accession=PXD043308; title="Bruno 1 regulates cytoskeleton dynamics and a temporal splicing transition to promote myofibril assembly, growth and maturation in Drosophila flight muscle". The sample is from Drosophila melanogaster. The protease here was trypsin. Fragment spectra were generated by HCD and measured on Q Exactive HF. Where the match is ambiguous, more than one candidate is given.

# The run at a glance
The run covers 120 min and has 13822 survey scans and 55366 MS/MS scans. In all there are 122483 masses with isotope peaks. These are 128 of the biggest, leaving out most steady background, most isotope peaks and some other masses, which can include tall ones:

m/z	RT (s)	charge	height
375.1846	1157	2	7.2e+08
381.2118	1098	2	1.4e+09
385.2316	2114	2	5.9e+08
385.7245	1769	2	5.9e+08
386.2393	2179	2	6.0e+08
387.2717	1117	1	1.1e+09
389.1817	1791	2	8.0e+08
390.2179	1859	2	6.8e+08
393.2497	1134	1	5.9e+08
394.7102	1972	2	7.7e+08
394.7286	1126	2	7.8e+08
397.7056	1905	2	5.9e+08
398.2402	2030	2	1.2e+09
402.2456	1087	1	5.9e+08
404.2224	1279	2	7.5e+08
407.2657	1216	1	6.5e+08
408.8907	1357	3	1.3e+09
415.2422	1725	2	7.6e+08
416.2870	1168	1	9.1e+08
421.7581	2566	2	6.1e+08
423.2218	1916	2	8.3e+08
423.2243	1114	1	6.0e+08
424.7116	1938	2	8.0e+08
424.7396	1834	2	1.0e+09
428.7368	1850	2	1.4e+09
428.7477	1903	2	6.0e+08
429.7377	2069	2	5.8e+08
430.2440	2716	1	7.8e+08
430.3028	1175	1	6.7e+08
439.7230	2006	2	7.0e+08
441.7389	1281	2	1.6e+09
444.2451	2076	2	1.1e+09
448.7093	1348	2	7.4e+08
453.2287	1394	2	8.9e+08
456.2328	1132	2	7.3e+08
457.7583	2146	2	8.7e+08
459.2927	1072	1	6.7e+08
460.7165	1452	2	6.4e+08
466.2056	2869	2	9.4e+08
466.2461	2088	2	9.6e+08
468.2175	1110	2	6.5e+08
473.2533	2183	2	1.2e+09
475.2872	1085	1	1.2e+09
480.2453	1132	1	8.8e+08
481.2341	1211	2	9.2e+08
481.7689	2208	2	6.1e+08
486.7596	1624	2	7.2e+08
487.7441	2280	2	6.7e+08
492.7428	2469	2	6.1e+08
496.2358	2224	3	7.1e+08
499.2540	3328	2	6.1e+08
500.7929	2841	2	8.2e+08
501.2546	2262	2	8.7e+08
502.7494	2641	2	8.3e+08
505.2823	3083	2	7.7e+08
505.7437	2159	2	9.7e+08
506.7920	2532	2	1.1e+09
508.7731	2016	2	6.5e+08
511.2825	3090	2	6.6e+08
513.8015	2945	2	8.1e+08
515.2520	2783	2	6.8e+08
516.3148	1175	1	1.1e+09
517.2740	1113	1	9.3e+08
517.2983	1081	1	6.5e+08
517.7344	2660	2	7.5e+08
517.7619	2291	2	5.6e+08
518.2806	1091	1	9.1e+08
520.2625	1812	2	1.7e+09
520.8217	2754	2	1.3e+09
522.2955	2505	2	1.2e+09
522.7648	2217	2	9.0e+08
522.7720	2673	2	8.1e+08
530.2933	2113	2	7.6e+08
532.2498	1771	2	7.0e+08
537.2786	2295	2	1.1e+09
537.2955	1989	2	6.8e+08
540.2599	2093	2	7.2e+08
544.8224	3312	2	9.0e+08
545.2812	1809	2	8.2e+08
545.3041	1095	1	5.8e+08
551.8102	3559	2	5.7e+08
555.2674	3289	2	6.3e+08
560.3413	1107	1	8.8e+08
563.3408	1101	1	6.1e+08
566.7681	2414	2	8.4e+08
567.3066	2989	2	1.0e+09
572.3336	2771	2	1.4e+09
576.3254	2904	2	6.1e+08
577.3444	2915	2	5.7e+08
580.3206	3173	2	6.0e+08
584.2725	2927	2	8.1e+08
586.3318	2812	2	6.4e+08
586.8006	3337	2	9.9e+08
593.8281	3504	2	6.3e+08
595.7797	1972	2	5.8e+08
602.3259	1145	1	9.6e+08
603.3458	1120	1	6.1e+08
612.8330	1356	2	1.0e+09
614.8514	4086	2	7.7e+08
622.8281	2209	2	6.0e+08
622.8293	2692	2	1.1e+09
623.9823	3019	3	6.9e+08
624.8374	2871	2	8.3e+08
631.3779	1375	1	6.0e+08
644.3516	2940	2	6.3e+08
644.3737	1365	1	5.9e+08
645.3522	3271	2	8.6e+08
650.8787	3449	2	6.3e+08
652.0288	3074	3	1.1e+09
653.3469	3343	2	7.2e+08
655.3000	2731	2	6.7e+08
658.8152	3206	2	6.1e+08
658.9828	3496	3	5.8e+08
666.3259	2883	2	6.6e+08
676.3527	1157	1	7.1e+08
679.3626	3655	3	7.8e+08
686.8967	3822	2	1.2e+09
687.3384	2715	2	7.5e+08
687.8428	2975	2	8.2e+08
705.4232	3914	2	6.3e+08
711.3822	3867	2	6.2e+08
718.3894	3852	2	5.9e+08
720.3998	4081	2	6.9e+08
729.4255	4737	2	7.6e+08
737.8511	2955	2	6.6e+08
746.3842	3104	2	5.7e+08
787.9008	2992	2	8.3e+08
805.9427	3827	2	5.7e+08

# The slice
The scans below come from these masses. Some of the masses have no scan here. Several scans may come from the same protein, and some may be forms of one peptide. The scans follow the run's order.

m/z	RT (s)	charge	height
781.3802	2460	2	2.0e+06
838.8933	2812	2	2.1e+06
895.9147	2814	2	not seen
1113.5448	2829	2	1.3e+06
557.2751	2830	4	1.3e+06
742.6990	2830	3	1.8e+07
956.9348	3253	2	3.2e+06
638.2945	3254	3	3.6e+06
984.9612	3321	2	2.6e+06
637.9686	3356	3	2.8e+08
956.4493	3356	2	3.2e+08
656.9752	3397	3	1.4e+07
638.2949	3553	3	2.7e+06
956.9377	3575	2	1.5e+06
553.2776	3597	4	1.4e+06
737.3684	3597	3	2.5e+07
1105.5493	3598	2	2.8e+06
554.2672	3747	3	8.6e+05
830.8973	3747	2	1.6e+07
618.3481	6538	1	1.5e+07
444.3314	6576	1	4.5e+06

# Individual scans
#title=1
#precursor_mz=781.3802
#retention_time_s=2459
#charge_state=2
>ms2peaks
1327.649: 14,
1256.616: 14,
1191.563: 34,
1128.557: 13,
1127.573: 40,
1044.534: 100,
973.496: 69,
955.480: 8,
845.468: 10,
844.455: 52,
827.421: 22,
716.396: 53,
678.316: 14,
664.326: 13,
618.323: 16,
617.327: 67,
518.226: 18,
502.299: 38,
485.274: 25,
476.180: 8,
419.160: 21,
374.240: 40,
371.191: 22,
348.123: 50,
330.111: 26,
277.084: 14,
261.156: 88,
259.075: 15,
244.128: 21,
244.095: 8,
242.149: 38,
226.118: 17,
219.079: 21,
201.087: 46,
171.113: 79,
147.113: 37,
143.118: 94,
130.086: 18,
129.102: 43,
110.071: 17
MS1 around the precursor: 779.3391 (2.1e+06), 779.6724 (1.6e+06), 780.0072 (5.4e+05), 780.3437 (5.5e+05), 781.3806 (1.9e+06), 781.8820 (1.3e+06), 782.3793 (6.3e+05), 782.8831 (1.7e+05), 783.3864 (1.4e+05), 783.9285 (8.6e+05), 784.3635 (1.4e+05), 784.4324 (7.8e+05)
Possible sequences:
1. AVAEM[Oxidation]AEQVDQLNK	confident
Explained peaks: y1-H2O (129.102); y1-NH3 (130.086); a2 (143.118); y1 (147.113); b2 (171.113); int. AE (201.087); int. M[Oxidation]A (219.079); b3 (242.149); int. DQ (244.095); y2-NH3 (244.128); int. EM[Oxidation]-H2O (259.075); y2 (261.156); int. EM[Oxidation] (277.084); int. AEM[Oxidation]-H2O (330.111); int. AEM[Oxidation] (348.123); b4 (371.191); y3 (374.240); int. AEM[Oxidation]A (419.160); int. M[Oxidation]AEQ (476.180); y4-NH3 (485.274); y4 (502.299); b5 (518.226); y5 (617.327); y6 (716.396); y7-NH3 (827.421); y7 (844.455); y8-H2O (955.480); y8 (973.496); y9 (1044.534); y10-CH4SO (1127.573); y10 (1191.563); y11-CH4SO (1256.616); y12-CH4SO (1327.649)

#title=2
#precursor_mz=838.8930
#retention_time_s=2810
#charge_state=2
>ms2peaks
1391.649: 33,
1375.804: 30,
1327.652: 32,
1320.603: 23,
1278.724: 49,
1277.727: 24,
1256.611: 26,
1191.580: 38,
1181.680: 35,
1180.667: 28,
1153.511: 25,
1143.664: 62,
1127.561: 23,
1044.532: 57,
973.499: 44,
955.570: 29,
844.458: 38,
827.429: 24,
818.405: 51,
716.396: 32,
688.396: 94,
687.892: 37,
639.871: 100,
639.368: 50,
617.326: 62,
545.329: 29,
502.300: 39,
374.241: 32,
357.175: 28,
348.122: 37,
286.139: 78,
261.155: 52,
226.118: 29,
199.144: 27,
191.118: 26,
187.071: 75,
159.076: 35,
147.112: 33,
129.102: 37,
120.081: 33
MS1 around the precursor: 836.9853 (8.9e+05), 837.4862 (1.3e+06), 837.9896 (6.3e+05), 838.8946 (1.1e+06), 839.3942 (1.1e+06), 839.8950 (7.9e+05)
Compared with scan 1, the neutral mass is about 115.03 Da heavier. The peaks in common include that scan's y3, y4, y5, y6, y7, y8, y9 and y10. Moved by the same mass: scan 1's b2 to 286.139 (b3 here), b3 to 357.175 (b4 here).
Possible sequences:
1. DAVAEM[Oxidation]AEQVDQLNK	confident
Explained peaks: y1-H2O (129.102); y1 (147.112); a2 (159.076); b2 (187.071); y2 (261.155); b3 (286.139); int. AEM[Oxidation] (348.122); b4 (357.175); y3 (374.241); y4 (502.300); y5 (617.326); y6 (716.396); y7-NH3 (827.429); y7 (844.458); y8 (973.499); y9 (1044.532); y10 (1191.580); y11-CH4SO (1256.611); y11 (1320.603); y12-CH4SO (1327.652); y12 (1391.649)

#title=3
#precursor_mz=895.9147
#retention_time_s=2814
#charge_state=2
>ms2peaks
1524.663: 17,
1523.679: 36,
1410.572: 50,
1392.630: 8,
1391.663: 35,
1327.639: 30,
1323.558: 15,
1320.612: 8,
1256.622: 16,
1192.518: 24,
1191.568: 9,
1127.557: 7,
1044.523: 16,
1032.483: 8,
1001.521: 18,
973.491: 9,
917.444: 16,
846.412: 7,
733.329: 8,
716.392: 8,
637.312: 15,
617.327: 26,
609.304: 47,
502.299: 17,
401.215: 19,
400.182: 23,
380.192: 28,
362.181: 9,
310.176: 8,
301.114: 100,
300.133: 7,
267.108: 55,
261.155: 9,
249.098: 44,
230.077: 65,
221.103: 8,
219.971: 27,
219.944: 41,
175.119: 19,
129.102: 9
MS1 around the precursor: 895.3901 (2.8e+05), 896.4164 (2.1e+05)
Relative to scan 2, this peptide measures about 114.04 Da heavier. Recurring here: scan 2's y4, y5, y6, y8, y9, y10, y11 and y12. Moved by the same mass: that scan's b2 to 301.114 (b3 here), b3 to 400.182 (b4 here).
Possible sequences:
1. NDAVAEM[Oxidation]AEQVDQLNK	confident
Explained peaks: y1-H2O (129.102); b2 (230.077); y2 (261.155); b3 (301.114); b4 (400.182); y4 (502.299); y5 (617.327); y6 (716.392); y8 (973.491); y9 (1044.523); y10 (1191.568); y11 (1320.612); y12 (1391.663)

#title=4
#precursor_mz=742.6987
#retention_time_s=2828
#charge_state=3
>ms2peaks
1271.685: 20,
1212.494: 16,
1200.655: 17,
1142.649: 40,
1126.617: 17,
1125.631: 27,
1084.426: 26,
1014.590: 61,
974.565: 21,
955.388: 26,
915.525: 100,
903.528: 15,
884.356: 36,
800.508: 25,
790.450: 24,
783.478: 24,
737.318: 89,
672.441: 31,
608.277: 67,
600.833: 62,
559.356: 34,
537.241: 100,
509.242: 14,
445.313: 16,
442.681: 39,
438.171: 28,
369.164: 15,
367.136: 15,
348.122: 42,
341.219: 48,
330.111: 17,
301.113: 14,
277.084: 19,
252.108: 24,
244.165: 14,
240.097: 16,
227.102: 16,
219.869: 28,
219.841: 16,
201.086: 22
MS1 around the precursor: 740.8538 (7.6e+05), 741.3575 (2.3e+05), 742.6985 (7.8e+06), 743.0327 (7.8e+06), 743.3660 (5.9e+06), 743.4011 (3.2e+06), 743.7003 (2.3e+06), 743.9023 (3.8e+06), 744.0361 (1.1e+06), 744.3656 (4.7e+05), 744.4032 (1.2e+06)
Possible sequences:
1. HNDAVAEM[Oxidation]AEQVDQLNK[Carbamidomethyl]LK	leaning
2. HNDAVAEM[Oxidation]AEQVDQLNKLK[Carbamidomethyl]	doubtful
The doubt is over which residue is modified.
Explained peaks (first sequence): int. AE (201.086); b2 (252.108); int. EM[Oxidation] (277.084); int. NDA (301.113); int. AEM[Oxidation]-H2O (330.111); int. AEM[Oxidation] (348.122); b3 (367.136); b7++ (369.164); b4 (438.171); b8++ (442.681); y3 (445.313); a5 (509.242); b5 (537.241); y4 (559.356); b6 (608.277); y5 (672.441); b7 (737.318); y6-NH3 (783.478); b8 (884.356); y7 (915.525); b9 (955.388); y8 (1014.590); b10 (1084.426); y9-NH3 (1125.631); y9 (1142.649); b11 (1212.494); y10 (1271.685)

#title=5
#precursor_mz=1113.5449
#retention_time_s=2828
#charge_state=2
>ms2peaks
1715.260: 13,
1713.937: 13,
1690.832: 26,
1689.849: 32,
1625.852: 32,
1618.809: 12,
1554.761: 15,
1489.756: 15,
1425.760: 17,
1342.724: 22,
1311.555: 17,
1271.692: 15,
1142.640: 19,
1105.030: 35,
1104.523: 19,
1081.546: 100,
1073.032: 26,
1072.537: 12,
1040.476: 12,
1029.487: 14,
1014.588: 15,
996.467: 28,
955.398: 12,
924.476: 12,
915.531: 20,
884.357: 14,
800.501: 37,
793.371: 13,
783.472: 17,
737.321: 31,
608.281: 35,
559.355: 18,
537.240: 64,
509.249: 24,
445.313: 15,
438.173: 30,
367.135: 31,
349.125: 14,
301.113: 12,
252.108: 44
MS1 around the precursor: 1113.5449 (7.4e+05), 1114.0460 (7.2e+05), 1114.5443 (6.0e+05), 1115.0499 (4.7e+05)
Possible sequences:
1. HNDAVAEM[Oxidation]AEQVDQLNK[Carbamidomethyl]LK	leaning
Explained peaks: b2 (252.108); int. NDA (301.113); b3-H2O (349.125); b3 (367.135); b4 (438.173); y3 (445.313); a5 (509.249); b5 (537.240); y4 (559.355); b6 (608.281); b7 (737.321); y6-NH3 (783.472); y6 (800.501); b8 (884.357); y7 (915.531); b9 (955.398); y8 (1014.588); b18++ (1040.476); precursor-CH4SO++ (1081.546); precursor-H2O++ (1104.523); precursor-NH3++ (1105.030); y9 (1142.640); y10 (1271.692); b12 (1311.555); y11 (1342.724); y12-CH4SO (1425.760); y12 (1489.756); y13 (1618.809); y14-CH4SO (1625.852); y14 (1689.849)

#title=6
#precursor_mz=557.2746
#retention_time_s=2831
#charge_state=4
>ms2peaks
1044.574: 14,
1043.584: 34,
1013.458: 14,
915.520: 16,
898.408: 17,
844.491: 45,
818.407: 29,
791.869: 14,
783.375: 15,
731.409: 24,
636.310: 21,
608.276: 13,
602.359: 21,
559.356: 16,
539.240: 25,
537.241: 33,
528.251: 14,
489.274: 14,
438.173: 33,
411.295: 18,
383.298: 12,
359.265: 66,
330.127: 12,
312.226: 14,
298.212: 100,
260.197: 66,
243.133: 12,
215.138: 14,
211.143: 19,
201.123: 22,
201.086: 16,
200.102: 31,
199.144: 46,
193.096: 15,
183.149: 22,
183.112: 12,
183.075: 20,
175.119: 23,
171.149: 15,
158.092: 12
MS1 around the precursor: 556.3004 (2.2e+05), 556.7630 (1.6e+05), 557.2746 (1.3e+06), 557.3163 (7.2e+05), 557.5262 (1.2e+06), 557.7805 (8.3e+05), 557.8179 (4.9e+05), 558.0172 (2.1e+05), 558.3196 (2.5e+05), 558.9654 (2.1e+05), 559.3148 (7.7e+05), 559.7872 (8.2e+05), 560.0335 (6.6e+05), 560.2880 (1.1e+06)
Possible sequences:
1. HNDAVAEM[Oxidation]AEQVDQLNK[Carbamidomethyl]LK	tentative
Explained peaks: y2 (260.197); b4 (438.173); b5 (537.241); y4 (559.356); b6 (608.276); y7 (915.520)

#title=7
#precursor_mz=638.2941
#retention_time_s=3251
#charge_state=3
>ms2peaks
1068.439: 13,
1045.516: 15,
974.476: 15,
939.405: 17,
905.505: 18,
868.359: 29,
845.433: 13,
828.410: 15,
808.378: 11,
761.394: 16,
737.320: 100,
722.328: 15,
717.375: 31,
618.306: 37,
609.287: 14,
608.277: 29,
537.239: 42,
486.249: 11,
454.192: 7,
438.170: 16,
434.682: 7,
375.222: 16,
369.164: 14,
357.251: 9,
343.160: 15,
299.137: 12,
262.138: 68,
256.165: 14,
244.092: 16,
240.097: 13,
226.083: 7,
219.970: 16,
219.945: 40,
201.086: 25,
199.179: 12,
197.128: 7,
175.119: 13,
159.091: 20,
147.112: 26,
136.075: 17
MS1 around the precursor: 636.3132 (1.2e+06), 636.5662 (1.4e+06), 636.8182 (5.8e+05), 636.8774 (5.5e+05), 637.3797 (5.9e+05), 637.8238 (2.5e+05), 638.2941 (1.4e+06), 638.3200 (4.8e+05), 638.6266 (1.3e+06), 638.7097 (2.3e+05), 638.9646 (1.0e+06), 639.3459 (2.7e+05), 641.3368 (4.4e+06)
Possible sequences:
1. HNDAVAEMAEQVDQLN[Deamidated]K	confident
Explained peaks: y1 (147.112); int. AE (201.086); int. DQ (244.092); y2 (262.138); int. QVD (343.160); b7++ (369.164); y3 (375.222); b8++ (434.682); b4 (438.170); y4-NH3 (486.249); b5 (537.239); b6 (608.277); y5 (618.306); y6 (717.375); b7 (737.320); y7-NH3 (828.410); y7 (845.433); b8 (868.359); y8 (974.476); y9 (1045.516); b10 (1068.439)

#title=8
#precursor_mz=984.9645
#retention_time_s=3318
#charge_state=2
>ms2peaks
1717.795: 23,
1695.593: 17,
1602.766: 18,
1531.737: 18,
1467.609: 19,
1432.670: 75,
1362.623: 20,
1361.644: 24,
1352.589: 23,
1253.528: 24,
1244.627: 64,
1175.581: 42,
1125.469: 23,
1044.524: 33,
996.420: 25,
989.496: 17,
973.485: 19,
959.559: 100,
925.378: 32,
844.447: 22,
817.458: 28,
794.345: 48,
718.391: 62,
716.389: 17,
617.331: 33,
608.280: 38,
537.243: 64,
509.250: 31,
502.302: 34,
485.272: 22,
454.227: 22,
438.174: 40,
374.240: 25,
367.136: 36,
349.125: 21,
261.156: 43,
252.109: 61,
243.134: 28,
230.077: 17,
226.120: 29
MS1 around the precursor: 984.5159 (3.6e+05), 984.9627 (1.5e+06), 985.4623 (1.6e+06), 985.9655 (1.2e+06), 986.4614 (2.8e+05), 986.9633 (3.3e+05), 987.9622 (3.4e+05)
Compared with scan 7, this peptide measures about 56.05 Da heavier. Recurring here: scan 7's b4, b5 and b6.
Possible sequences:
1. HNDAVAE[Carbamidomethyl]MAEQVDQLNK	fairly confident
Explained peaks: int. ND (230.077); b2 (252.109); y2 (261.156); b3-H2O (349.125); b3 (367.136); y3 (374.240); b4 (438.174); y4-NH3 (485.272); y4 (502.302); a5 (509.250); b5 (537.243); b6 (608.280); y5 (617.331); y6 (716.389); b7 (794.345); y7 (844.447); b8 (925.378); y8 (973.485); b9 (996.420); y9 (1044.524); b10 (1125.469); y10 (1175.581); b11 (1253.528); b12 (1352.589); y11 (1361.644); y12 (1432.670); b13 (1467.609); y13 (1531.737); y14 (1602.766); y15 (1717.795)

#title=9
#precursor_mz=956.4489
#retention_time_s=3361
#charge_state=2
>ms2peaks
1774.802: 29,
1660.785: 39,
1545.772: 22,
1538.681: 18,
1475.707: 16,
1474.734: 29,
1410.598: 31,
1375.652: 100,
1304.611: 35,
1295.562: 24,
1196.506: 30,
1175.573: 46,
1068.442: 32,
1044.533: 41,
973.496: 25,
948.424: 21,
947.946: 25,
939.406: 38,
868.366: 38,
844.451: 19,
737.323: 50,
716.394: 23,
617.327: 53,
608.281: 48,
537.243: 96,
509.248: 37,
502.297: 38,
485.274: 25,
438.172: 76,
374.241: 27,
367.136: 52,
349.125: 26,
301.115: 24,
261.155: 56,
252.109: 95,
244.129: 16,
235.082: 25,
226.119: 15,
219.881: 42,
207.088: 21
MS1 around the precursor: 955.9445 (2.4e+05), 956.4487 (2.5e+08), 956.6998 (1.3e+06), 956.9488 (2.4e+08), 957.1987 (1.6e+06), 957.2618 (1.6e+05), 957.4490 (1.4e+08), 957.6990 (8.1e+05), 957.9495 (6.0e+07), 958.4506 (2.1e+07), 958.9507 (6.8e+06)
Compared with scan 8, the neutral mass is about 57.03 Da lighter. Recurring here: that scan's y3, y4, y5, y6, y7, y8, y9 and y10. Moved by the same mass: that scan's b7 to 737.323, b8 to 868.366, b9 to 939.406, b10 to 1068.442, b11 to 1196.506.
Possible sequences:
1. HNDAVAEMAEQVDQLNK	confident
Explained peaks: b2-NH3 (235.082); y2-NH3 (244.129); b2 (252.109); y2 (261.155); int. NDA (301.115); b3-H2O (349.125); b3 (367.136); y3 (374.241); b4 (438.172); y4-NH3 (485.274); y4 (502.297); a5 (509.248); b5 (537.243); b6 (608.281); y5 (617.327); y6 (716.394); b7 (737.323); y7 (844.451); b8 (868.366); b9 (939.406); precursor-NH3++ (947.946); y8 (973.496); y9 (1044.533); b10 (1068.442); y10 (1175.573); b11 (1196.506); b12 (1295.562); y11 (1304.611); y12 (1375.652); b13 (1410.598); y13 (1474.734); y14 (1545.772); y15 (1660.785); y16 (1774.802)

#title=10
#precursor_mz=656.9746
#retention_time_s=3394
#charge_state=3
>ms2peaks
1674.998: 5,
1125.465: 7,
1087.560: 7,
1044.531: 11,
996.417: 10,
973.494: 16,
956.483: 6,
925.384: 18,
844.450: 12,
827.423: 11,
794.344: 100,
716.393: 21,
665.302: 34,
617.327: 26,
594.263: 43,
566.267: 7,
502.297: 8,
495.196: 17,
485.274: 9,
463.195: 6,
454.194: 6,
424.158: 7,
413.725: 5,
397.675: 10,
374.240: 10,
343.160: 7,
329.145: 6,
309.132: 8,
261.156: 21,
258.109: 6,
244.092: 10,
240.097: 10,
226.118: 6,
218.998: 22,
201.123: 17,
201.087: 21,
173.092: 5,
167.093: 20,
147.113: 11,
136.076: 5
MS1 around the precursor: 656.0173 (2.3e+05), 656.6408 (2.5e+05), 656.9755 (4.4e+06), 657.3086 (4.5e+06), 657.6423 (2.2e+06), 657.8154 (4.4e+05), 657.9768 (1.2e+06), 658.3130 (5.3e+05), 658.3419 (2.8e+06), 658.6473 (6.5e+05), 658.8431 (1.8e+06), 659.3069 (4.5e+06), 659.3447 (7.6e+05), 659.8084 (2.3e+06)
The same neutral mass as scan 8, in a different charge state. A modification may sit on another residue here, which would move the fragments between the two sites. The peaks in common include scan 8's y2, y3, y4, y5, y6, y7, y8 and y9.
Possible sequences:
1. H[Carbamidomethyl]NDAVAEMAEQVDQLNK	tentative
2. [Carbamidomethyl]-HNDAVAEMAEQVDQLNK	doubtful
The doubt is over which residue is modified.
Explained peaks (first sequence): y1 (147.113); a1 (167.093); int. AE-CO (173.092); int. AE (201.087); int. EQ-H2O (240.097); int. DQ (244.092); int. EQ (258.109); y2 (261.156); b2 (309.132); int. AEQ (329.145); int. QVD (343.160); y3 (374.240); b7++ (397.675); y7-H2O++ (413.725); b3 (424.158); b8-H2O++ (454.194); b8++ (463.195); y4-NH3 (485.274); b4 (495.196); y4 (502.297); a5 (566.267); b5 (594.263); y5 (617.327); b6 (665.302); y6 (716.393); b7 (794.344); y7-NH3 (827.423); y7 (844.450); b8 (925.384); y8 (973.494); b9 (996.417); y9 (1044.531); b10 (1125.465)

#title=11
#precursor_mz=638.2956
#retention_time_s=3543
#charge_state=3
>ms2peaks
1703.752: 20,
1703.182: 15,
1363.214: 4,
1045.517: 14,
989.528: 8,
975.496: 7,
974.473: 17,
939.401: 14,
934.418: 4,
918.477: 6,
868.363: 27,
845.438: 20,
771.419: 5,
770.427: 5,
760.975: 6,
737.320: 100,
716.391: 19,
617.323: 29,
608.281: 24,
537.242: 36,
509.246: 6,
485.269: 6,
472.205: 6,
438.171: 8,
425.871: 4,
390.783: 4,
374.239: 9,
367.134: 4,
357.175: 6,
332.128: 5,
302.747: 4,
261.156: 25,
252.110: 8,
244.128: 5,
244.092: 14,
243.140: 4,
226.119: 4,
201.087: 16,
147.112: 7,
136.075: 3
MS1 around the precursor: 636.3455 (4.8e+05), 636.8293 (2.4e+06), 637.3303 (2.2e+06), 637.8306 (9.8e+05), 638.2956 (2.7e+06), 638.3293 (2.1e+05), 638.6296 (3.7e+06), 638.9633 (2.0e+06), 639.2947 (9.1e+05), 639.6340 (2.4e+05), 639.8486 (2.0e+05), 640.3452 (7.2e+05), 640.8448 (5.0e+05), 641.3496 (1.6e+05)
Same precursor as scan 7, but 5 min later. A modification may sit on another residue here, which would move the fragments between the two sites. The peaks in common include scan 7's b5, b6, b7, b8, y1, y7, y8 and y9.
Possible sequences:
1. HNDAVAEMAEQ[Deamidated]VDQLNK	confident
Explained peaks: y1 (147.112); int. AE (201.087); y4-NH3++ (243.140); int. DQ (244.092); y2-NH3 (244.128); b2 (252.110); y2 (261.156); int. AEM (332.128); int. DQL (357.175); b3 (367.134); y3 (374.239); b4 (438.171); int. Q[Deamidated]VDQ (472.205); y4-NH3 (485.269); a5 (509.246); b5 (537.242); b6 (608.281); y5 (617.323); y6 (716.391); b7 (737.320); y7 (845.438); b8 (868.363); b9 (939.401); y8 (974.473); y9 (1045.517)

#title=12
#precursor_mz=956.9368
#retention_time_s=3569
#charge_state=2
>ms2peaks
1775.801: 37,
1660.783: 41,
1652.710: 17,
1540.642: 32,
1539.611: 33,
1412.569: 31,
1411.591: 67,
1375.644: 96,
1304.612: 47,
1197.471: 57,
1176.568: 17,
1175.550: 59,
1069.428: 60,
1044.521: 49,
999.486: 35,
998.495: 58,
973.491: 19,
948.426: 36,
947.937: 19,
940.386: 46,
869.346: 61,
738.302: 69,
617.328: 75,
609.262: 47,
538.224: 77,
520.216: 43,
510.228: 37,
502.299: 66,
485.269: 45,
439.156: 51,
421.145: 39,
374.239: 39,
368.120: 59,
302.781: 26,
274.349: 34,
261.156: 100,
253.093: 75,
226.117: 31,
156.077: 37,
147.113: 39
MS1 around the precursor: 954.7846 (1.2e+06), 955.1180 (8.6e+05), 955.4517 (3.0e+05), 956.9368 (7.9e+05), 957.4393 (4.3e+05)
Same neutral mass as scan 11, at another charge and at about the same time. A modification may sit on another residue here, which would move the fragments between the two sites. Recurring here: that scan's y1, y2, y3 and y5.
Possible sequences:
1. HN[Deamidated]DAVAEMAEQVDQLNK	fairly confident
Explained peaks: y1 (147.113); b2 (253.093); y2 (261.156); b3 (368.120); y3 (374.239); b4-H2O (421.145); b4 (439.156); y4-NH3 (485.269); y4 (502.299); a5 (510.228); b5-H2O (520.216); b5 (538.224); b6 (609.262); y5 (617.328); b7 (738.302); b8 (869.346); b9 (940.386); precursor-H2O++ (947.937); precursor-NH3++ (948.426); y8 (973.491); y9 (1044.521); b10 (1069.428); y10 (1175.550); b11 (1197.471); y11 (1304.612); y12 (1375.644); b13 (1411.591); b14 (1539.611); b15 (1652.710); y15 (1660.783); y16 (1775.801)

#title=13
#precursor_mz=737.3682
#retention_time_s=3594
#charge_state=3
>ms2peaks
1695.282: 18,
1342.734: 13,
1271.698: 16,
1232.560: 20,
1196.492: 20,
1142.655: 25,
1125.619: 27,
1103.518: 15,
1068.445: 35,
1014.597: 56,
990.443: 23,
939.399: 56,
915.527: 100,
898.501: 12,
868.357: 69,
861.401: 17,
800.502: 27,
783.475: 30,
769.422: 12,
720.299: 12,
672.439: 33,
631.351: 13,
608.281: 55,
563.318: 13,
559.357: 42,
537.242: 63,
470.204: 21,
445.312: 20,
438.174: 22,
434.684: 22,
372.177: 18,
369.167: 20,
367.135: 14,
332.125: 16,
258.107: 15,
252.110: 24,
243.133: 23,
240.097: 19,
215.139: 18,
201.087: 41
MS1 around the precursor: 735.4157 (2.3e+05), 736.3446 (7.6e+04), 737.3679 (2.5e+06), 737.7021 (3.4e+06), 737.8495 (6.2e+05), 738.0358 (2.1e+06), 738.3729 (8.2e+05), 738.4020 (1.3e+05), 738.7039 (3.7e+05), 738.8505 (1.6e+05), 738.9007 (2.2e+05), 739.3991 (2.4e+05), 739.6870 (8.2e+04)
Relative to scan 8, this peptide measures about 241.17 Da heavier. Recurring here: scan 8's b2, b3, b4, b5 and b6.
Possible sequences:
1. HNDAVAEMAEQVDQLNK[Carbamidomethyl]LK	leaning
2. HNDAVAEMAEQVDQLNKLK[Carbamidomethyl]	doubtful
The doubt is over which residue is modified.
Explained peaks (first sequence): int. AE (201.087); int. EQ-H2O (240.097); b2 (252.110); int. EQ (258.107); int. AEM (332.125); b3 (367.135); b7++ (369.167); b8++ (434.684); b4 (438.174); y3 (445.312); b9++ (470.204); b5 (537.242); y4 (559.357); y9-NH3++ (563.318); b6 (608.281); y5 (672.439); b7-NH3 (720.299); y6-NH3 (783.475); y6 (800.502); b8 (868.357); y7-NH3 (898.501); y7 (915.527); b9 (939.399); y8 (1014.597); b10 (1068.445); y9-NH3 (1125.619); y9 (1142.655); b11 (1196.492); y10 (1271.698); y11 (1342.734)

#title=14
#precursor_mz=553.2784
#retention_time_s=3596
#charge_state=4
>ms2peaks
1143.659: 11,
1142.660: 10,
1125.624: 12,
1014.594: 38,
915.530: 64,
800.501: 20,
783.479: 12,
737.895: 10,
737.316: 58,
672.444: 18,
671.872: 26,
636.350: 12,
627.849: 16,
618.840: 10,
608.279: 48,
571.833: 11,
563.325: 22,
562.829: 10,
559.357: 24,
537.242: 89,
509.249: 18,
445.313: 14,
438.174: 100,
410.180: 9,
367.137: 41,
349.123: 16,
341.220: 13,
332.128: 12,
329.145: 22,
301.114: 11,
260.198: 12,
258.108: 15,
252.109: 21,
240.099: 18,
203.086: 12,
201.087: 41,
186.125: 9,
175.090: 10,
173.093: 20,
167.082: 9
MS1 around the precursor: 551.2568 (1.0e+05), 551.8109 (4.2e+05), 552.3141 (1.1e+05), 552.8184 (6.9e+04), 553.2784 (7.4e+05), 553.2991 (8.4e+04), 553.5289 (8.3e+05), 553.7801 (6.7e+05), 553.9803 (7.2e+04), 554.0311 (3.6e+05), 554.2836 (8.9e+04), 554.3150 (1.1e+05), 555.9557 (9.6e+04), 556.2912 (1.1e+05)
Against scan 8, the neutral mass is about 241.17 Da heavier. Recurring here: that scan's b2, b3, b4, b5 and b6.
Possible sequences:
1. HNDAVAEMAEQVDQLNK[Carbamidomethyl]LK	fairly confident
Explained peaks: int. AE-CO (173.093); int. MA-CO (175.090); int. AE (201.087); int. MA (203.086); int. EQ-H2O (240.099); b2 (252.109); int. EQ (258.108); y2 (260.198); int. NDA (301.114); int. AEQ (329.145); int. AEM (332.128); b3-H2O (349.123); b3 (367.137); a4 (410.180); b4 (438.174); y3 (445.313); a5 (509.249); b5 (537.242); y4 (559.357); y9-H2O++ (562.829); y9-NH3++ (563.325); y9++ (571.833); b6 (608.279); y10++ (636.350); y11++ (671.872); y5 (672.444); b7 (737.316); y6-NH3 (783.479); y6 (800.501); y7 (915.530); y8 (1014.594); y9-NH3 (1125.624); y9 (1142.660); y9 iso1 (1143.659)

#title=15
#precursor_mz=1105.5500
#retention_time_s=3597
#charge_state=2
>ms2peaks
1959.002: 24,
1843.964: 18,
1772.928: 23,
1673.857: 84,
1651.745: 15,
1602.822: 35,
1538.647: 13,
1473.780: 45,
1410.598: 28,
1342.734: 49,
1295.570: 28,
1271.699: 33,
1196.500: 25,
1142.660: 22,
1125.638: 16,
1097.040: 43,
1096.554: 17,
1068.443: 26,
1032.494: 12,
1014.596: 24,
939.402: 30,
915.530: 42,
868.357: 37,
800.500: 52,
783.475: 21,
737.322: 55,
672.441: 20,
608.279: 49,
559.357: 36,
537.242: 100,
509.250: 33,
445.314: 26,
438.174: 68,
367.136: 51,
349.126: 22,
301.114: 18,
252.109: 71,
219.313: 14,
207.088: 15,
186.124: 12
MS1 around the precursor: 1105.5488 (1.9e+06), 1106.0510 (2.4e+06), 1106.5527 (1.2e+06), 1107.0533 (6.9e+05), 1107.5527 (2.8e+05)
Same neutral mass as scan 14, at another charge and at about the same time. The peaks in common include that scan's b7, y3, y4, y5, y6, y7, y8 and y9.
Possible sequences:
1. HNDAVAEMAEQVDQLNK[Carbamidomethyl]LK	leaning
Explained peaks: b2 (252.109); int. NDA (301.114); b3-H2O (349.126); b3 (367.136); b4 (438.174); y3 (445.314); a5 (509.250); b5 (537.242); y4 (559.357); b6 (608.279); y5 (672.441); b7 (737.322); y6-NH3 (783.475); y6 (800.500); b8 (868.357); y7 (915.530); b9 (939.402); y8 (1014.596); b18++ (1032.494); b10 (1068.443); precursor-H2O++ (1096.554); precursor-NH3++ (1097.040); y9-NH3 (1125.638); y9 (1142.660); b11 (1196.500); y10 (1271.699); b12 (1295.570); y11 (1342.734); b13 (1410.598); y12 (1473.780); b14 (1538.647); y13 (1602.822); b15 (1651.745); y14 (1673.857); y15 (1772.928); y16 (1843.964); y17 (1959.002)

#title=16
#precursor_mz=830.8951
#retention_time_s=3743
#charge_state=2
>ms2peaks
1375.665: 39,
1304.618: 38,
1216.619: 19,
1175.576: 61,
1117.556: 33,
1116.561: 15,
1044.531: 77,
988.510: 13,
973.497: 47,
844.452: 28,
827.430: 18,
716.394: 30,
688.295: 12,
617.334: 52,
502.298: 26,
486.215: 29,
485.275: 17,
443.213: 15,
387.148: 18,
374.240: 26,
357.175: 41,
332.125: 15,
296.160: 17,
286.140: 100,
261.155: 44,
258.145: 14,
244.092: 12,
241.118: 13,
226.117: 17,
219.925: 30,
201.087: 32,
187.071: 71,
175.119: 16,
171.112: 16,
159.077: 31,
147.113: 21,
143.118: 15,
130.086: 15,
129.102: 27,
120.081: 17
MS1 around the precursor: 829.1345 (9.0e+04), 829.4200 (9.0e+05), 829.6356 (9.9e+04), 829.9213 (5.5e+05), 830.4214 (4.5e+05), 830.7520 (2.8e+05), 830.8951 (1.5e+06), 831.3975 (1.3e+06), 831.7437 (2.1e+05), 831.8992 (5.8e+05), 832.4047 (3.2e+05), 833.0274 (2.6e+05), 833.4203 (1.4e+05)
Compared with scan 2, the neutral mass is about 16.00 Da lighter. Shared peaks include that scan's y1, y2, y3, y4, y6, y7, y8 and y9. Moved by the same mass: that scan's y10 to 1175.576, y11 to 1304.618, y12 to 1375.665.
Possible sequences:
1. DAVAEMAEQVDQLNK	confident
Explained peaks: y1-H2O (129.102); y1-NH3 (130.086); int. AV-CO (143.118); y1 (147.113); a2 (159.077); int. AV (171.112); b2 (187.071); int. AE (201.087); int. DQ (244.092); a3 (258.145); y2 (261.155); b3 (286.140); int. AEM (332.125); b4 (357.175); y3 (374.240); y4-NH3 (485.275); b5 (486.215); y4 (502.298); b7 (688.295); y6 (716.394); y7-NH3 (827.430); y7 (844.452); y8 (973.497); y9 (1044.531); y10 (1175.576); y11 (1304.618); y12 (1375.665)

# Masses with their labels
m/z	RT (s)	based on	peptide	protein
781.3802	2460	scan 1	AVAEM[Oxidation]AEQVDQLNK	Mhc
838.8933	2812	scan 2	DAVAEM[Oxidation]AEQVDQLNK	Mhc
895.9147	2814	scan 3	NDAVAEM[Oxidation]AEQVDQLNK	Mhc
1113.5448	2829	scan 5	HNDAVAEM[Oxidation]AEQVDQLNK[Carbamidomethyl]LK (uncertain)	Mhc, if the peptide is right
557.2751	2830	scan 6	HNDAVAEM[Oxidation]AEQVDQLNK[Carbamidomethyl]LK (only a guess)	Mhc, if the peptide is right
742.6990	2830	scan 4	HNDAVAEM[Oxidation]AEQVDQLNK[Carbamidomethyl]LK (uncertain)	Mhc, if the peptide is right
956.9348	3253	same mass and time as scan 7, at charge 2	HNDAVAEMAEQVDQLN[Deamidated]K	Mhc
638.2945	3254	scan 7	HNDAVAEMAEQVDQLN[Deamidated]K	Mhc
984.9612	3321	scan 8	HNDAVAE[Carbamidomethyl]MAEQVDQLNK	Mhc
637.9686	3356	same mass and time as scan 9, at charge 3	HNDAVAEMAEQVDQLNK	Mhc
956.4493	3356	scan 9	HNDAVAEMAEQVDQLNK	Mhc
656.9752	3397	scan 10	H[Carbamidomethyl]NDAVAEMAEQVDQLNK (uncertain)	Mhc, if the peptide is right
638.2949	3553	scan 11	HNDAVAEMAEQ[Deamidated]VDQLNK	Mhc
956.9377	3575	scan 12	HN[Deamidated]DAVAEMAEQVDQLNK	Mhc
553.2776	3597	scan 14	HNDAVAEMAEQVDQLNK[Carbamidomethyl]LK	Mhc
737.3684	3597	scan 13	HNDAVAEMAEQVDQLNK[Carbamidomethyl]LK (uncertain)	Mhc, if the peptide is right
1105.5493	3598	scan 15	HNDAVAEMAEQVDQLNK[Carbamidomethyl]LK (uncertain)	Mhc, if the peptide is right
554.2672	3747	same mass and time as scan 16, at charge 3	DAVAEMAEQVDQLNK	Mhc
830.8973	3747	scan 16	DAVAEMAEQVDQLNK	Mhc
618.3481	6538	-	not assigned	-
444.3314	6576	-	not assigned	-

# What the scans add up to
- Scans 1, 2, 3, 7, 8, 9, 11, 12, 14 and 16: 5 peptides of Myosin heavy chain, muscle (Mhc, P05661). These scans cover residues 1195-1213 of its 1962 residues. Scans 4, 5, 6, 10, 13 and 15 may belong here too.